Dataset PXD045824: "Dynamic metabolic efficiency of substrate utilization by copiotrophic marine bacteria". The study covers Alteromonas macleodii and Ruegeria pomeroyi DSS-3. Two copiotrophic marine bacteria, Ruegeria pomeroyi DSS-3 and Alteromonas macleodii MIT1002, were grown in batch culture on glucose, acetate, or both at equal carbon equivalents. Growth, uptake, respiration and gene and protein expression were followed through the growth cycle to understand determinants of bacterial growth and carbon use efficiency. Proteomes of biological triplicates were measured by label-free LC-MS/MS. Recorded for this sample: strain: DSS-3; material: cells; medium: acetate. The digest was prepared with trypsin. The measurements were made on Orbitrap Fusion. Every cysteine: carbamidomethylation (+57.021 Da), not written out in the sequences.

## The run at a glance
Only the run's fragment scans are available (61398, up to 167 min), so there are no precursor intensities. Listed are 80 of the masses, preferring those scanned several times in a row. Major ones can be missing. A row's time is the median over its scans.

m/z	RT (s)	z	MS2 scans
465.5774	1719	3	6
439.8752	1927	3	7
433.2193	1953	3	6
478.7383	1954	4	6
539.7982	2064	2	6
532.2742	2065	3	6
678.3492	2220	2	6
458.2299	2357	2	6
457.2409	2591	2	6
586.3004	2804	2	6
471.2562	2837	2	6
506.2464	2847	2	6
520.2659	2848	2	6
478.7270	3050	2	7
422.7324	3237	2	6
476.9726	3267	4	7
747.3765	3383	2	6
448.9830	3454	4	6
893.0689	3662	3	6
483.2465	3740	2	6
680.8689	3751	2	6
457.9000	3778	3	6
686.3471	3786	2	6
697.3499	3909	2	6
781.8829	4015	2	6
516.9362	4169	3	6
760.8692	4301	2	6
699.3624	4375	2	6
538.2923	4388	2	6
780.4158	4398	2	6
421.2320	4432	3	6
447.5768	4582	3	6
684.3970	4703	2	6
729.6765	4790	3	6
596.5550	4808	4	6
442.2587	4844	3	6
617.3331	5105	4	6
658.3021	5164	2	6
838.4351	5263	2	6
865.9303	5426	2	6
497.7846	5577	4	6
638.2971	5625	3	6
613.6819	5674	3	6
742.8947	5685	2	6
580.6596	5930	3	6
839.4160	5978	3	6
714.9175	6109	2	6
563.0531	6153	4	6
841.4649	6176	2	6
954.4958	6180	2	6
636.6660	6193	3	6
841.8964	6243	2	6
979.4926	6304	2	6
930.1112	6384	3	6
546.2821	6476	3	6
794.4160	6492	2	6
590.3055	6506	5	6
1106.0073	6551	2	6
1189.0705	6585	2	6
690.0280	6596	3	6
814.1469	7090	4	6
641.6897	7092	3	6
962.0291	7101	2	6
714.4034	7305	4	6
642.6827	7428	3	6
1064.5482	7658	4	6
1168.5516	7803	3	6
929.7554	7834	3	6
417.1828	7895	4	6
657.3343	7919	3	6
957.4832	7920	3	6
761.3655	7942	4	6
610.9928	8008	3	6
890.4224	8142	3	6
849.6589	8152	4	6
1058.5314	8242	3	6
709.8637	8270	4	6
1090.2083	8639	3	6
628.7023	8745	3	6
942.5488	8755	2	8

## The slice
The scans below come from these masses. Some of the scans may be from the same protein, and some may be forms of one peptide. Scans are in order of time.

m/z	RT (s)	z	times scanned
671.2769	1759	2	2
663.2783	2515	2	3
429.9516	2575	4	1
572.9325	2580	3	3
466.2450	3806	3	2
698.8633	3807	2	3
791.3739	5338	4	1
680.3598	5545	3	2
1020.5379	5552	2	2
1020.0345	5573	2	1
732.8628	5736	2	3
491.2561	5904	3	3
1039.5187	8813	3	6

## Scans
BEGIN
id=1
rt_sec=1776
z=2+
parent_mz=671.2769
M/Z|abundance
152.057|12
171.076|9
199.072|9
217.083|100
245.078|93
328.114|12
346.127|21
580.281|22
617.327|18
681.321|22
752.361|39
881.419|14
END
Fragment annotation: a2 217.083; b2 245.078; b3-H2O 328.114; b3 346.127; y5 580.281; y6-CH4SO 617.327; y6 681.321; y7 752.361; y8 881.419
Rank 1: DETDEATGM[Oxidation]TQK [confident]

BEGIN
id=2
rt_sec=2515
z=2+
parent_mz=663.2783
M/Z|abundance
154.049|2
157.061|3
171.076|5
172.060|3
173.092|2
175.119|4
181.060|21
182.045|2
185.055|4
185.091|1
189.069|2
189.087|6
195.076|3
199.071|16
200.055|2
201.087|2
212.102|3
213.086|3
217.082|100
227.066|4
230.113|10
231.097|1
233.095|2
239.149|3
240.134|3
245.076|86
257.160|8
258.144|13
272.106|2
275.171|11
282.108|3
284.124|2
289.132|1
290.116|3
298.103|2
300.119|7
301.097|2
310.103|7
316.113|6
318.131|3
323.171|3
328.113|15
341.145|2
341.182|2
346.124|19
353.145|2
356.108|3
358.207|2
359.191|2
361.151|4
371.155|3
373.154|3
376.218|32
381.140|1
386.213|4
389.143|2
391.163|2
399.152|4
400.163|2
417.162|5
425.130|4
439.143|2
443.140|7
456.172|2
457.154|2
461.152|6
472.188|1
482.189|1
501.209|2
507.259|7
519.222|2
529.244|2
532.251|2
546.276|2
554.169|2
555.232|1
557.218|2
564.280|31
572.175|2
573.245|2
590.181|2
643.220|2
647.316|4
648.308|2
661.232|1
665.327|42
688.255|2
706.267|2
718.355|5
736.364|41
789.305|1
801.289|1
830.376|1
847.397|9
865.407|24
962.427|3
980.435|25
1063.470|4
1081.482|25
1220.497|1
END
Compared with scan 1, this peptide measures about 16.00 Da lighter. The peaks in common include that scan's b2 and b3. Moved by the same mass: that scan's y5 to 564.280, y6 to 665.327, y7 to 736.364, y8 to 865.407.
Fragment annotation: internal-AT 173.092; internal-GM 189.069; internal-EA 201.087; internal-TQ-H2O 212.102; internal-ET-H2O 213.086; a2 217.082; b2-H2O 227.066; internal-TQ 230.113; internal-ET 231.097; internal-MT 233.095; b2 245.076; y2-H2O 257.160; y2-NH3 258.144; internal-TGM-H2O 272.106; y2 275.171; internal-TGM 290.116; internal-DEA-H2O 298.103; internal-DEA 316.113; a3 318.131; b3-H2O 328.113; b3 346.124; y3-H2O 358.207; y3-NH3 359.191; internal-MTQ 361.151; y3 376.218; internal-TGMT 391.163; internal-TDEA 417.162; b4-H2O 443.140; b4 461.152; y4 507.259; y5 564.280; b6-H2O 643.220; y6-H2O 647.316; b6 661.232; y6 665.327; y7-H2O 718.355; y7 736.364; b8-H2O 801.289; y8-H2O 847.397; y8 865.407; y9-H2O 962.427; y9 980.435; y10-H2O 1063.470; y10 1081.482
Rank 1: DETDEATGMTQK [confident]

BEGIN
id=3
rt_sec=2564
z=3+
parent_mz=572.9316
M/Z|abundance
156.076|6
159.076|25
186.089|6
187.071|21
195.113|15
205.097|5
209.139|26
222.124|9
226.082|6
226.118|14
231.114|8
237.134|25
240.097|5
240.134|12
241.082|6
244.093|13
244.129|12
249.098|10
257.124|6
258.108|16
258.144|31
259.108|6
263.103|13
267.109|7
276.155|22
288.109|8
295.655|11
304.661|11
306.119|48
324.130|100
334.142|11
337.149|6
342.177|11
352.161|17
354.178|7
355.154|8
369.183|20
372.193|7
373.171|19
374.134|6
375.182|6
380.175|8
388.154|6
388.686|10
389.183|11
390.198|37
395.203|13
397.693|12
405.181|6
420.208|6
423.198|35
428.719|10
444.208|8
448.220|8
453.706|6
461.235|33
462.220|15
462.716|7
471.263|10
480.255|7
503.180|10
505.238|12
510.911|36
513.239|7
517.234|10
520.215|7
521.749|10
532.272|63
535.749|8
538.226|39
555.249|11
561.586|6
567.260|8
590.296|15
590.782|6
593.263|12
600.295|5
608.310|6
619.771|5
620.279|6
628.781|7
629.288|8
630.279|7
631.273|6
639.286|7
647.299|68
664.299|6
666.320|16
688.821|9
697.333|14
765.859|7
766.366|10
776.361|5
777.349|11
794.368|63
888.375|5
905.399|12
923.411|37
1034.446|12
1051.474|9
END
Fragment annotation: a2 159.076; internal-AN 186.089; b2 187.071; internal-HV-CO 209.139; internal-NE-H2O 226.082; internal-HV 237.134; internal-QE-H2O 240.097; internal-NE 244.093; internal-DK 244.129; internal-EH-H2O 249.098; internal-AAN 257.124; internal-QE 258.108; y2-H2O 258.144; internal-FD 263.103; internal-EH 267.109; y2 276.155; b3-H2O 306.119; b3 324.130; internal-FDA 334.142; internal-HVD 352.161; y3-NH3 373.171; b7-H2O 2+ 388.686; b7-NH3 2+ 389.183; y3 390.198; a4 395.203; b7 2+ 397.693; b4 423.198; y4-NH3 444.208; b8-NH3 2+ 453.706; y4 461.235; internal-HVDK 480.255; y13 3+ 510.911; y9-H2O 2+ 517.234; b5-H2O 520.215; y5 532.272; b9 2+ 535.749; b5 538.226; precursor-NH3 3+ 567.260; b10 2+ 593.263; b11-H2O 2+ 619.771; b11-H2O 2+ iso1 620.279; b11 2+ 628.781; y6-H2O 629.288; y6-NH3 630.279; y11-NH3 2+ 639.286; y6 647.299; b12 2+ 664.299; b6 666.320; y12-NH3 2+ 688.821; y12 2+ 697.333; y13 2+ 765.859; y13 2+ iso1 766.366; b7-H2O 776.361; b7-NH3 777.349; y9-NH3 1034.446; y9 1051.474
Rank 1: GEHVDKQEFDAANEK [confident]

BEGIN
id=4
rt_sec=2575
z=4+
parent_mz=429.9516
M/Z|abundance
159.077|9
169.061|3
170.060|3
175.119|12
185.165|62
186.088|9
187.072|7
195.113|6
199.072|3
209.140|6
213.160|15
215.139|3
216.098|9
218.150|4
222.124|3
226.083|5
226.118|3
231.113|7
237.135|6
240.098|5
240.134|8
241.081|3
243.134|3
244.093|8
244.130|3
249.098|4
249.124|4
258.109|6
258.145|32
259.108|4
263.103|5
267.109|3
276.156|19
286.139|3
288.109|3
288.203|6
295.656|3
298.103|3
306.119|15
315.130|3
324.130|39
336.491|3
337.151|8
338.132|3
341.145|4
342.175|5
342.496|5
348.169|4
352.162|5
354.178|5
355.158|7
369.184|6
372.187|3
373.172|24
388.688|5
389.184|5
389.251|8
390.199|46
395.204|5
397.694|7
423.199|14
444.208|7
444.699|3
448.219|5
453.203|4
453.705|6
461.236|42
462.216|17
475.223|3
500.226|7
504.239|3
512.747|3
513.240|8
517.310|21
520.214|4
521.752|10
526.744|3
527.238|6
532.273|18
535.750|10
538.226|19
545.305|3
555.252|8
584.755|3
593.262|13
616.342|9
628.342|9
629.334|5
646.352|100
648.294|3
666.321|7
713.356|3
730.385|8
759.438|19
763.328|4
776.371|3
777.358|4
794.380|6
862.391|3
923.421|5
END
Same neutral mass as scan 3, at another charge and at about the same time. Shared peaks include that scan's b6, b7 2+, b9 2+, b10 2+, y2, y3, y4 and y5.
Fragment annotation: a2 159.077; b2-H2O 169.061; internal-AN 186.088; b2 187.072; internal-HV-CO 209.140; internal-NE-CO 216.098; internal-NE-H2O 226.083; internal-HV 237.135; internal-QE-H2O 240.098; internal-NE 244.093; internal-DK 244.130; internal-EH-H2O 249.098; internal-QE 258.109; y2-H2O 258.145; internal-FD 263.103; internal-EH 267.109; y2 276.156; b3-H2O 306.119; internal-ANE 315.130; b3 324.130; internal-HVD 352.162; y3-H2O 372.187; y3-NH3 373.172; b7-H2O 2+ 388.688; b7-NH3 2+ 389.184; y3 390.199; a4 395.204; b7 2+ 397.694; b4 423.199; y4-NH3 444.208; b8-NH3 2+ 453.705; y4 461.236; b8 2+ 462.216; b5-H2O 520.214; b9-H2O 2+ 526.744; b9-NH3 2+ 527.238; y5 532.273; b9 2+ 535.750; b5 538.226; b10-NH3 2+ 584.755; b10 2+ 593.262; b6 666.321; b7-H2O 776.371; b7-NH3 777.358; b7 794.380; b8 923.421
Rank 1: GEHVDKQEFDAANEK [confident]
Apparently also in the isolation window: VIEQTIR, charge 2, m/z 429.76; its peaks: y1 175.119; b2 213.160; y2 288.203; y3 389.251; y4 517.310; y5 646.352; y6 759.438

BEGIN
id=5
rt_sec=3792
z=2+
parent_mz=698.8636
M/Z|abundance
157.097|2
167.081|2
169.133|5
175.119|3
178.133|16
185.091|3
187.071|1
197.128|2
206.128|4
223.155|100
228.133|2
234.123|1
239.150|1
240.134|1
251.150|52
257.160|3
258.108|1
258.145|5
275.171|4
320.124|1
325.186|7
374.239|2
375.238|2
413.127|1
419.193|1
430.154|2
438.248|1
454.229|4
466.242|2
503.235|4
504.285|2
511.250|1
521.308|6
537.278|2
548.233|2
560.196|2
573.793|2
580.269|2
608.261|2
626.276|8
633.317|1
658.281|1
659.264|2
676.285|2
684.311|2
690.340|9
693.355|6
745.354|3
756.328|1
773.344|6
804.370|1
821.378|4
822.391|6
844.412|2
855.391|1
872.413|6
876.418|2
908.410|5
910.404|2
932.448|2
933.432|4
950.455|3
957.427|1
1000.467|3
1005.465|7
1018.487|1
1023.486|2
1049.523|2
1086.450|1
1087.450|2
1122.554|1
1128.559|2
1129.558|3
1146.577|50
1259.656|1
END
Fragment annotation: internal-PV-CO 169.133; internal-EG 187.071; internal-PV 197.128; a2 223.155; internal-VQ 228.133; b2 251.150; y2-H2O 257.160; internal-QE 258.108; y2-NH3 258.145; y2 275.171; internal-GDF 320.124; internal-PVQ 325.186; y3 374.239; internal-GDFV 419.193; internal-QEGD 430.154; internal-PVQE 454.229; y4-NH3 504.285; internal-PVQEG 511.250; y4 521.308; y10 2+ 573.793; internal-PVQEGD 626.276; y6 693.355; y7 822.391; b8 876.418; y8-H2O 932.448; y8-NH3 933.432; y8 950.455; b9 1023.486; y9 1049.523; b10 1122.554; y10-H2O 1128.559; y10-NH3 1129.558; y10 1146.577; y11 1259.656
Rank 1: HIPVQEGDFVQK [confident]

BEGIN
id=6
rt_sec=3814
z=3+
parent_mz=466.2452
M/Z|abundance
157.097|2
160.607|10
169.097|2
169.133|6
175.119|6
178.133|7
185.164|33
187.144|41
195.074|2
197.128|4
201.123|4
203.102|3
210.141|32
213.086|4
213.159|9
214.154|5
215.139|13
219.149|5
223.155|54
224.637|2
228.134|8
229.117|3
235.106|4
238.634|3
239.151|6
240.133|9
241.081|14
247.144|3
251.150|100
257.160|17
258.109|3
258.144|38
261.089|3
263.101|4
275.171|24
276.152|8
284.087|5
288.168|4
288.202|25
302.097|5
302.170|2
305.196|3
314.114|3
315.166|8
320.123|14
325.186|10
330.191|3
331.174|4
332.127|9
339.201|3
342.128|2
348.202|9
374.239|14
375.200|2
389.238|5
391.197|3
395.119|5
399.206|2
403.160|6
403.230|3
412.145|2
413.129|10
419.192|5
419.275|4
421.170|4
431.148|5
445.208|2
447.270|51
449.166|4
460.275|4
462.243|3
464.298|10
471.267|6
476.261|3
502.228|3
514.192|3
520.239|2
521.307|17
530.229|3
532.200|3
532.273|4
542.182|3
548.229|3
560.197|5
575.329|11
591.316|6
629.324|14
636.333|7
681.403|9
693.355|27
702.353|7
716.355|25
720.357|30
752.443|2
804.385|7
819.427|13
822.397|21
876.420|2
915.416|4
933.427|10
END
The same neutral mass as scan 5, in a different charge state and at about the same time. Shared peaks include that scan's b2, b8, y2, y3, y4, y6 and y7.
Fragment annotation: internal-PV-CO 169.133; internal-PV 197.128; internal-FV-CO 219.149; a2 223.155; internal-VQ 228.134; internal-DF-CO 235.106; internal-FV 247.144; b2 251.150; y2-H2O 257.160; internal-QE 258.109; y2-NH3 258.144; internal-DF 263.101; y2 275.171; internal-EGD-H2O 284.087; b5 2+ 288.168; internal-EGD 302.097; internal-GDF 320.123; internal-PVQ 325.186; b3-H2O 330.191; b3 348.202; y3 374.239; internal-FVQ 375.200; internal-GDFV 419.192; a4 419.275; b4 447.270; internal-EGDF 449.166; y4 521.307; b5 575.329; y5 636.333; y6 693.355; y7-H2O 804.385; y7 822.397; b8 876.420; y8-NH3 933.427
Rank 1: HIPVQEGDFVQK [confident]
Apparently also in the isolation window: TLSPEDLR, charge 2, m/z 465.75; its peaks: y1 175.119; b2 215.139; y2 288.202; b3 302.170; y3 403.230; y4 532.273; y5 629.324; y6 716.355

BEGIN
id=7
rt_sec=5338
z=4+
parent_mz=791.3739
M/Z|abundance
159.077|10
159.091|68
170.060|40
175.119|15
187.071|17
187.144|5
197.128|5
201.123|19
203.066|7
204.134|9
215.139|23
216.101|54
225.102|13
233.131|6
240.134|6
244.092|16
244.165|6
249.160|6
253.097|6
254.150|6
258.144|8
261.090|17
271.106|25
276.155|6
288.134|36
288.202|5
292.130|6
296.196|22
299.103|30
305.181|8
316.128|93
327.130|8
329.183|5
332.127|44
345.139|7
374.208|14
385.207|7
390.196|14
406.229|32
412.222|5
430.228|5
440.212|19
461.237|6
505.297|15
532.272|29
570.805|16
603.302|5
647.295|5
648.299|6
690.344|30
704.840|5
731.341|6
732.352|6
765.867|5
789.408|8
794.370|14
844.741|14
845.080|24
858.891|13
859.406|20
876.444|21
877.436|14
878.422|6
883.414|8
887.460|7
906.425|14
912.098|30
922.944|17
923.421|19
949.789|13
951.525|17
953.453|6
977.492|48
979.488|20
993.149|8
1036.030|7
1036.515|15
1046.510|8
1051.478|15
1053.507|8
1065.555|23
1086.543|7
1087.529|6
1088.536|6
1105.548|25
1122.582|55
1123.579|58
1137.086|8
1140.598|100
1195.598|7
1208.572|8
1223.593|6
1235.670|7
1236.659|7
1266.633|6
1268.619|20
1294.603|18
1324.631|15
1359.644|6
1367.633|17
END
Relative to scan 4, this peptide measures about 1445.69 Da heavier. Recurring here: that scan's y2, y3, y4 and y5.
Fragment annotation: W immonium 159.091; y2-H2O 258.144; y2 276.155; a2 288.134; b2 316.128; y3 390.196; y4 461.237; y5 532.272; y6 647.295; y13 2+ 765.867; y7 794.370; y23 3+ 844.741; y23 3+ iso1 845.080; y15 2+ 858.891; y25 3+ 912.098; y16 2+ 922.944; y8 923.421; y26 3+ 949.789; y17 2+ 979.488; y18 2+ 1036.030; y9 1051.478; y19 2+ 1086.543; y20 2+ 1137.086; y23 2+ 1266.633; y11 1294.603; y25 2+ 1367.633
Rank 1: WEISDSGDTTLLKGEHVDKQEFDAANEK [confident]

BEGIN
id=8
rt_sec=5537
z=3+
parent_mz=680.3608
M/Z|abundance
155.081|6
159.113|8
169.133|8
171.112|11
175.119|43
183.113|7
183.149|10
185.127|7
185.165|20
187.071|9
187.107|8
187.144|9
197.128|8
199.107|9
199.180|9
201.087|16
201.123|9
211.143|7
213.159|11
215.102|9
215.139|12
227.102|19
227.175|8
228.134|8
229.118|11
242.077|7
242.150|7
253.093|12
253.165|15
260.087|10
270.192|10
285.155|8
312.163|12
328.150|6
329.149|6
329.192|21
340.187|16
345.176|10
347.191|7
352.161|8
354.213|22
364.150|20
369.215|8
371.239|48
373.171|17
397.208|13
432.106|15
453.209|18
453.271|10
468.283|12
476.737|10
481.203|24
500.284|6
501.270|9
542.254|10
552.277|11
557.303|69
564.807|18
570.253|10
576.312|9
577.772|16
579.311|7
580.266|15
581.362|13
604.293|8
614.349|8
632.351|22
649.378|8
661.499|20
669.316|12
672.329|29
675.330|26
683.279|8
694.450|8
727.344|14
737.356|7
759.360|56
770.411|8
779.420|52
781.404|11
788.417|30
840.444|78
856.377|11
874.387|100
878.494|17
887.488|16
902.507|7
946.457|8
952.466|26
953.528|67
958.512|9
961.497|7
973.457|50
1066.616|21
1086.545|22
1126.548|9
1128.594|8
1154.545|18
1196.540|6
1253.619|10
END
Fragment annotation: internal-PV-CO 169.133; y1 175.119; internal-LV-CO 185.165; internal-GE 187.071; internal-VD-CO 187.107; internal-PV 197.128; internal-PE-CO 199.107; internal-II-CO 199.180; internal-DL-CO 201.123; internal-LV 213.159; internal-VD 215.102; internal-PE 227.102; internal-II 227.175; internal-DL 229.118; b3-H2O 242.077; b3 260.087; internal-PEI 340.187; a4 345.176; y3-NH3 354.213; y3 371.239; b4 373.171; internal-PEII 453.271; internal-LKPE 468.283; y4 500.284; b5 501.270; y5 557.303; y6 672.329; y7 759.360; b8 840.444; y8-H2O 856.377; y8 874.387; b9 953.528; y9 973.457; b10 1066.616; y10 1086.545
Rank 1: GSDLKPEIILVDSDGEPVR [confident]

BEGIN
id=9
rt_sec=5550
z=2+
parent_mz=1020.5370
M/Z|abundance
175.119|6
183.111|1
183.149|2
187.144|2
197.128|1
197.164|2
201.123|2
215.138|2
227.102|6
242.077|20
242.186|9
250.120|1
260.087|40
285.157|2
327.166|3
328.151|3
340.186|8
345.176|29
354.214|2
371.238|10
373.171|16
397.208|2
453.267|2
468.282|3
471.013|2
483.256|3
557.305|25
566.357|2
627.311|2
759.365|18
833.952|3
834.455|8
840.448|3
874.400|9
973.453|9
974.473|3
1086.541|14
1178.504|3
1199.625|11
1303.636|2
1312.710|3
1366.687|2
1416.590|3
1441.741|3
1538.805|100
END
Fragment annotation: y1 175.119; internal-PV 197.128; internal-PE 227.102; b3-H2O 242.077; internal-LK 242.186; b3 260.087; internal-PEI 340.186; a4 345.176; y3-NH3 354.214; y3 371.238; b4 373.171; internal-PEII 453.267; internal-LKPE 468.282; b5-H2O 483.256; y5 557.305; internal-PEIIL 566.357; y7 759.365; y15 2+ 833.952; y15 2+ iso1 834.455; b8 840.448; y9 973.453; y10 1086.541; y11 1199.625; y12 1312.710; y13 1441.741; y14 1538.805
Rank 1: GSDLKPEIILVDSDGEPVR as its M+1 isotope [confident]

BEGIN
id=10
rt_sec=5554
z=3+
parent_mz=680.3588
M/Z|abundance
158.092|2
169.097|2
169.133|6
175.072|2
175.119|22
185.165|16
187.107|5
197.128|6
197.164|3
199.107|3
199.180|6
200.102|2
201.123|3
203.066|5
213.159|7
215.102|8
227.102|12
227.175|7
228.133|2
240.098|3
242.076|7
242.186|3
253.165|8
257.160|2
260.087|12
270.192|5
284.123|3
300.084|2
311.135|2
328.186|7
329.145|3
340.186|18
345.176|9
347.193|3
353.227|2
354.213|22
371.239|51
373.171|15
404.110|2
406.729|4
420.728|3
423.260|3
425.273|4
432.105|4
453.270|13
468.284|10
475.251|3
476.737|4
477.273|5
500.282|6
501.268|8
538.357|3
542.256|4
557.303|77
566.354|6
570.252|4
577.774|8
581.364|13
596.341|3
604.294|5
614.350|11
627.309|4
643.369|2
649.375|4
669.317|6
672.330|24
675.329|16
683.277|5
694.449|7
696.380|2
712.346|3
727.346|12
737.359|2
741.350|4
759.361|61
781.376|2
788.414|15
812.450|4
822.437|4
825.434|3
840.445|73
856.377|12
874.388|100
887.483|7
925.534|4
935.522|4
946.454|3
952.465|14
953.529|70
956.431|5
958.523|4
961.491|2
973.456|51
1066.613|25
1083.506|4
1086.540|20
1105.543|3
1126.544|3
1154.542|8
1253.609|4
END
Same precursor as scan 8 and at about the same time. The peaks in common include scan 8's y3, y4, y5, y6, y7, y8, y9 and y10.
Fragment annotation: y1-NH3 158.092; internal-PV-CO 169.133; internal-SD-CO 175.072; y1 175.119; internal-LV-CO 185.165; internal-VD-CO 187.107; internal-PV 197.128; internal-PE-CO 199.107; internal-II-CO 199.180; internal-SD 203.066; internal-LV 213.159; internal-VD 215.102; internal-PE 227.102; internal-II 227.175; b3-H2O 242.076; internal-LK 242.186; y2-NH3 257.160; b3 260.087; internal-GEP 284.123; internal-LVD 328.186; internal-PEI 340.186; a4 345.176; y3-H2O 353.227; y3-NH3 354.213; y3 371.239; b4 373.171; b8 2+ 420.728; internal-PEII 453.270; internal-LKPE 468.284; y4 500.282; b5 501.268; y5 557.303; internal-PEIIL 566.354; y6 672.330; y7-H2O 741.350; y7 759.361; a8 812.450; b8-H2O 822.437; y15-NH3 2+ 825.434; b8 840.445; y8-H2O 856.377; y8 874.388; a9 925.534; b9-H2O 935.522; b9 953.529; y9-NH3 956.431; y9 973.456; b10 1066.613; y10 1086.540
Rank 1: GSDLKPEIILVDSDGEPVR [confident]
Apparently also in the isolation window: LRPPGQMGDMAVIAEQAEK, charge 3, m/z 681.01; its peaks: b2 270.192; y3 347.193; y4 475.251; y5 604.294; b6 649.375; y6 675.329; y7 788.414; y8 887.483; b9 952.465; y9 958.523; b10 1083.506; b11 1154.542; b12 1253.609

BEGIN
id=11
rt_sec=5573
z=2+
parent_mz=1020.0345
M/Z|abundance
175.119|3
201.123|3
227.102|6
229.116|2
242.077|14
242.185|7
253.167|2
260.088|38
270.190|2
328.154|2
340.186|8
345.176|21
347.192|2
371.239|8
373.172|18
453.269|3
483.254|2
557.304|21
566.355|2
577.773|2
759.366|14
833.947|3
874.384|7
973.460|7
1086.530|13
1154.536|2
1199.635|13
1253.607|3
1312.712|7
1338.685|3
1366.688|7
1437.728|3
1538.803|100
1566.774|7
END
Same neutral mass as scan 10, in a different charge state and at about the same time. Shared peaks include scan 10's b4, y1, y3, y5, y7, y8, y9 and y10.
Fragment annotation: y1 175.119; internal-DL-CO 201.123; internal-PE 227.102; internal-DL 229.116; b3-H2O 242.077; internal-LK 242.185; b3 260.088; internal-PEI 340.186; a4 345.176; y3 371.239; b4 373.172; internal-PEII 453.269; b5-H2O 483.254; y5 557.304; internal-PEIIL 566.355; y7 759.366; y15 2+ 833.947; y8 874.384; y9 973.460; y10 1086.530; y11 1199.635; y12 1312.712; y14 1538.803
Rank 1: GSDLKPEIILVDSDGEPVR [confident]

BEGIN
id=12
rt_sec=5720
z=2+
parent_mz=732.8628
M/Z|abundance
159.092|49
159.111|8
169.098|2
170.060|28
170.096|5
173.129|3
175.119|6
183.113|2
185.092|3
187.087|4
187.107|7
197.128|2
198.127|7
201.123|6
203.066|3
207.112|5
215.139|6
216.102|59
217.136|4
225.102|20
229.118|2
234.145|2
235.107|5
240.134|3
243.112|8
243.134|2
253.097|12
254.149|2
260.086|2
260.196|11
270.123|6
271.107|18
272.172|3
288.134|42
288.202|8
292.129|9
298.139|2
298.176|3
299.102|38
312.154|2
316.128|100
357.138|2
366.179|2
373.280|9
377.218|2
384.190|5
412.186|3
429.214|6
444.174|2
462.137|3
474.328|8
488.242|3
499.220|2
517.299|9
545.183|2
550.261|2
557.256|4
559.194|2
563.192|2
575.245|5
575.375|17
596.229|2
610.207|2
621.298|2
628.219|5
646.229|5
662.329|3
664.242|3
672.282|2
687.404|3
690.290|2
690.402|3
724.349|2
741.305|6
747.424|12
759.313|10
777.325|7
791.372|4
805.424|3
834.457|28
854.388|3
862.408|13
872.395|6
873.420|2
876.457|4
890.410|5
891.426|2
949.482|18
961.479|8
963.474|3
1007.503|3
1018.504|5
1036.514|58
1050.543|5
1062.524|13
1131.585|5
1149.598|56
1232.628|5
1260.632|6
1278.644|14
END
Fragment annotation: W immonium 159.092; internal-IS-CO 173.129; internal-IS-H2O 183.113; internal-TL-H2O 197.128; internal-IS 201.123; internal-SD 203.066; internal-TL 215.139; internal-EI 243.134; internal-DSG 260.086; y2 260.196; a2 288.134; b2 316.128; y3 373.280; b3 429.214; y4 474.328; y5 575.375; y6 690.402; precursor-NH3 2+ 724.349; y7 747.424; y8 834.457; y9 949.482; y10-H2O 1018.504; y10 1036.514; y11-H2O 1131.585; y11 1149.598; y12-H2O 1260.632; y12 1278.644
Rank 1: WEISDSGDTTLLK [confident]

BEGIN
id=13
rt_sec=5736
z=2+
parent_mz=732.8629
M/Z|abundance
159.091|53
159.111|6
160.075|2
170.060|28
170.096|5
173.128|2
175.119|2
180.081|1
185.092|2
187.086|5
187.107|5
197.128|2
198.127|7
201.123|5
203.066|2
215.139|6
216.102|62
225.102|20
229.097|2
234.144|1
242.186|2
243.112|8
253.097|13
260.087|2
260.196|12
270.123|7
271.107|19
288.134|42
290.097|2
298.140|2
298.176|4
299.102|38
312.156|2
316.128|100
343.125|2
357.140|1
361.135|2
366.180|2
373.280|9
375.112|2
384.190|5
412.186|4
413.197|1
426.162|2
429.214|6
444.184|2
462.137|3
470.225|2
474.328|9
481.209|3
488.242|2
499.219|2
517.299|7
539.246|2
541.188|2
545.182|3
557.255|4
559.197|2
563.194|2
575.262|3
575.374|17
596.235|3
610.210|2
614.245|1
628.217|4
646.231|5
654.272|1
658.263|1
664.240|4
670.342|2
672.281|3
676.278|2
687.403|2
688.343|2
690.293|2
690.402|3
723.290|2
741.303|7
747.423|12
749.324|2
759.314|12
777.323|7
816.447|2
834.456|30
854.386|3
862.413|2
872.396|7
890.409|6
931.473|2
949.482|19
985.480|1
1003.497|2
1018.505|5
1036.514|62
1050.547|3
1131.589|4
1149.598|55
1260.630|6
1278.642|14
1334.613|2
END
The same precursor as scan 12 and at about the same time. Recurring here: scan 12's y5, y6, y7, y8, y9, y10, y11 and y12.
Fragment annotation: W immonium 159.091; internal-IS-CO 173.128; internal-TL-H2O 197.128; internal-IS 201.123; internal-SD 203.066; internal-TL 215.139; y2-H2O 242.186; internal-DSG 260.087; y2 260.196; a2 288.134; internal-SDS 290.097; b2 316.128; internal-SGDT 361.135; y3 373.280; internal-DSGD 375.112; b3 429.214; y4 474.328; y5 575.374; y6 690.402; y7 747.423; y8-H2O 816.447; y8 834.456; y9-H2O 931.473; y9 949.482; y10-H2O 1018.505; y10 1036.514; y11-H2O 1131.589; y11 1149.598; y12-H2O 1260.630; y12 1278.642
Rank 1: WEISDSGDTTLLK [confident]

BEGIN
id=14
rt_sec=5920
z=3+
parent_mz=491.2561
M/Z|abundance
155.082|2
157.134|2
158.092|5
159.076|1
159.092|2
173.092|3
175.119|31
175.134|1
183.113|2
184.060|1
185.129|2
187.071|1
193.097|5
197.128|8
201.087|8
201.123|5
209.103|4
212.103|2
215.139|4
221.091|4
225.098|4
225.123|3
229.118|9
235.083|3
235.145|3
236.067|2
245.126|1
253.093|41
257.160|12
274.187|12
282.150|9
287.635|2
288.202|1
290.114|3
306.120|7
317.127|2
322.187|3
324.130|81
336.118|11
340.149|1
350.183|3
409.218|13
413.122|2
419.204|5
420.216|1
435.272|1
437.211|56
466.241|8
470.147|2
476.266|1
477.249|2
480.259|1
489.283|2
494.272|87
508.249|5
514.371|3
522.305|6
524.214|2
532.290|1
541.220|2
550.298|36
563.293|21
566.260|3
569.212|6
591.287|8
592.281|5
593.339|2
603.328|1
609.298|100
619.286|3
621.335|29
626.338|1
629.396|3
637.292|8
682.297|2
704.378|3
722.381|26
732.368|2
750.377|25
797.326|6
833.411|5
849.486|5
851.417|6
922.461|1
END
Fragment annotation: internal-AI-CO 157.134; y1-NH3 158.092; internal-AE-CO 173.092; y1 175.119; internal-AI 185.129; internal-GY-CO 193.097; internal-AE 201.087; internal-ID-CO 201.123; internal-HA 209.103; internal-GY 221.091; a2 225.098; internal-ID 229.118; b2-H2O 235.083; b2 253.093; y2-NH3 257.160; y2 274.187; b3-H2O 306.120; internal-HAI 322.187; b3 324.130; internal-DGY 336.118; a4 409.218; b4-H2O 419.204; internal-HAII 435.272; b4 437.211; y4-NH3 477.249; y4 494.272; a5 522.305; b5-H2O 532.290; b5 550.298; y5-H2O 591.287; a6 593.339; b6-H2O 603.328; y5 609.298; b6 621.335; y6-H2O 704.378; y6 722.381; b7-H2O 732.368; b7 750.377; y7-H2O 833.411; y7 851.417; y8 922.461
Rank 1: DHAIIAEIDGYVR [confident]

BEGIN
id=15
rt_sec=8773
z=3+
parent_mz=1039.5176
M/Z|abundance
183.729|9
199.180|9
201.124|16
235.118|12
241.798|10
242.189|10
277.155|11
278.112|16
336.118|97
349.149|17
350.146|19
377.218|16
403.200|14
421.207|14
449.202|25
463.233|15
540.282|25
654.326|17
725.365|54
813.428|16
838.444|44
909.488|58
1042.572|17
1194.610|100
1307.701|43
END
Fragment annotation: internal-LS 201.124; internal-PH 235.118; internal-YI 277.155; internal-NY 278.112; b3 336.118; internal-ANY 349.149; internal-PHD 350.146; y3 377.218; a4 421.207; b4 449.202; y4 540.282; y5 654.326; y6 725.365; y7 838.444; y8 909.488; y11 1194.610; y12 1307.701
Rank 1: GDYIMDGNPAPHDILSILGVEALANYMVK [probable]

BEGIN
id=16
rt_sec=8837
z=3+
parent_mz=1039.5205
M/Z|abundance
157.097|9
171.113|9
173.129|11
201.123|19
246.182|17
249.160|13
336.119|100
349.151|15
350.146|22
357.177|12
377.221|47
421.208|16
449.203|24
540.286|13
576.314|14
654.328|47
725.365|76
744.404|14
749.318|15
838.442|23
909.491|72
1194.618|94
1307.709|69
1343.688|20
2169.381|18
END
Same precursor as scan 15. The peaks in common include that scan's y3, y4, y5, y6, y7, y8, y11 and y12.
Fragment annotation: internal-GV 157.097; internal-LG 171.113; internal-LS-CO 173.129; internal-LS 201.123; y2 246.182; b3 336.119; internal-ANY 349.151; internal-PHD 350.146; internal-GVEA 357.177; y3 377.221; a4 421.208; b4 449.203; y4 540.286; internal-PHDIL 576.314; y5 654.328; y6 725.365; y7 838.442; y8 909.491; y11 1194.618; y12 1307.709
Rank 1: GDYIMDGNPAPHDILSILGVEALANYMVK [probable]

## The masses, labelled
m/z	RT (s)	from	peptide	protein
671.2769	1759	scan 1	DETDEATGM[Oxidation]TQK	rpoC
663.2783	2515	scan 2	DETDEATGMTQK	rpoC
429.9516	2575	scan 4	GEHVDKQEFDAANEK	rpoC
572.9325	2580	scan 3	GEHVDKQEFDAANEK	rpoC
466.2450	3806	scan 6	HIPVQEGDFVQK	rpoC
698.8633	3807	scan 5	HIPVQEGDFVQK	rpoC
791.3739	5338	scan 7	WEISDSGDTTLLKGEHVDKQEFDAANEK	rpoC
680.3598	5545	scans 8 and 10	GSDLKPEIILVDSDGEPVR	rpoC
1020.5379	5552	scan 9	GSDLKPEIILVDSDGEPVR as its M+1 isotope	rpoC
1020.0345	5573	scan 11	GSDLKPEIILVDSDGEPVR	rpoC
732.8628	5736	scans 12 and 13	WEISDSGDTTLLK	rpoC
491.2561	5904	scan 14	DHAIIAEIDGYVR	rpoC
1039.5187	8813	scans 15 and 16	GDYIMDGNPAPHDILSILGVEALANYMVK	rpoC

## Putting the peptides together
- Scans 1, 2, 3, 4, 5, 6, 7, 8, 9, 10, 11, 12, 13, 14, 15 and 16: 8 peptides of DNA-directed RNA polymerase subunit beta' (rpoC, Q5LMQ6). These scans cover residues 1044-1055, 1066-1084, 1146-1158, 1190-1230 and 1259-1286 of its 1413 residues.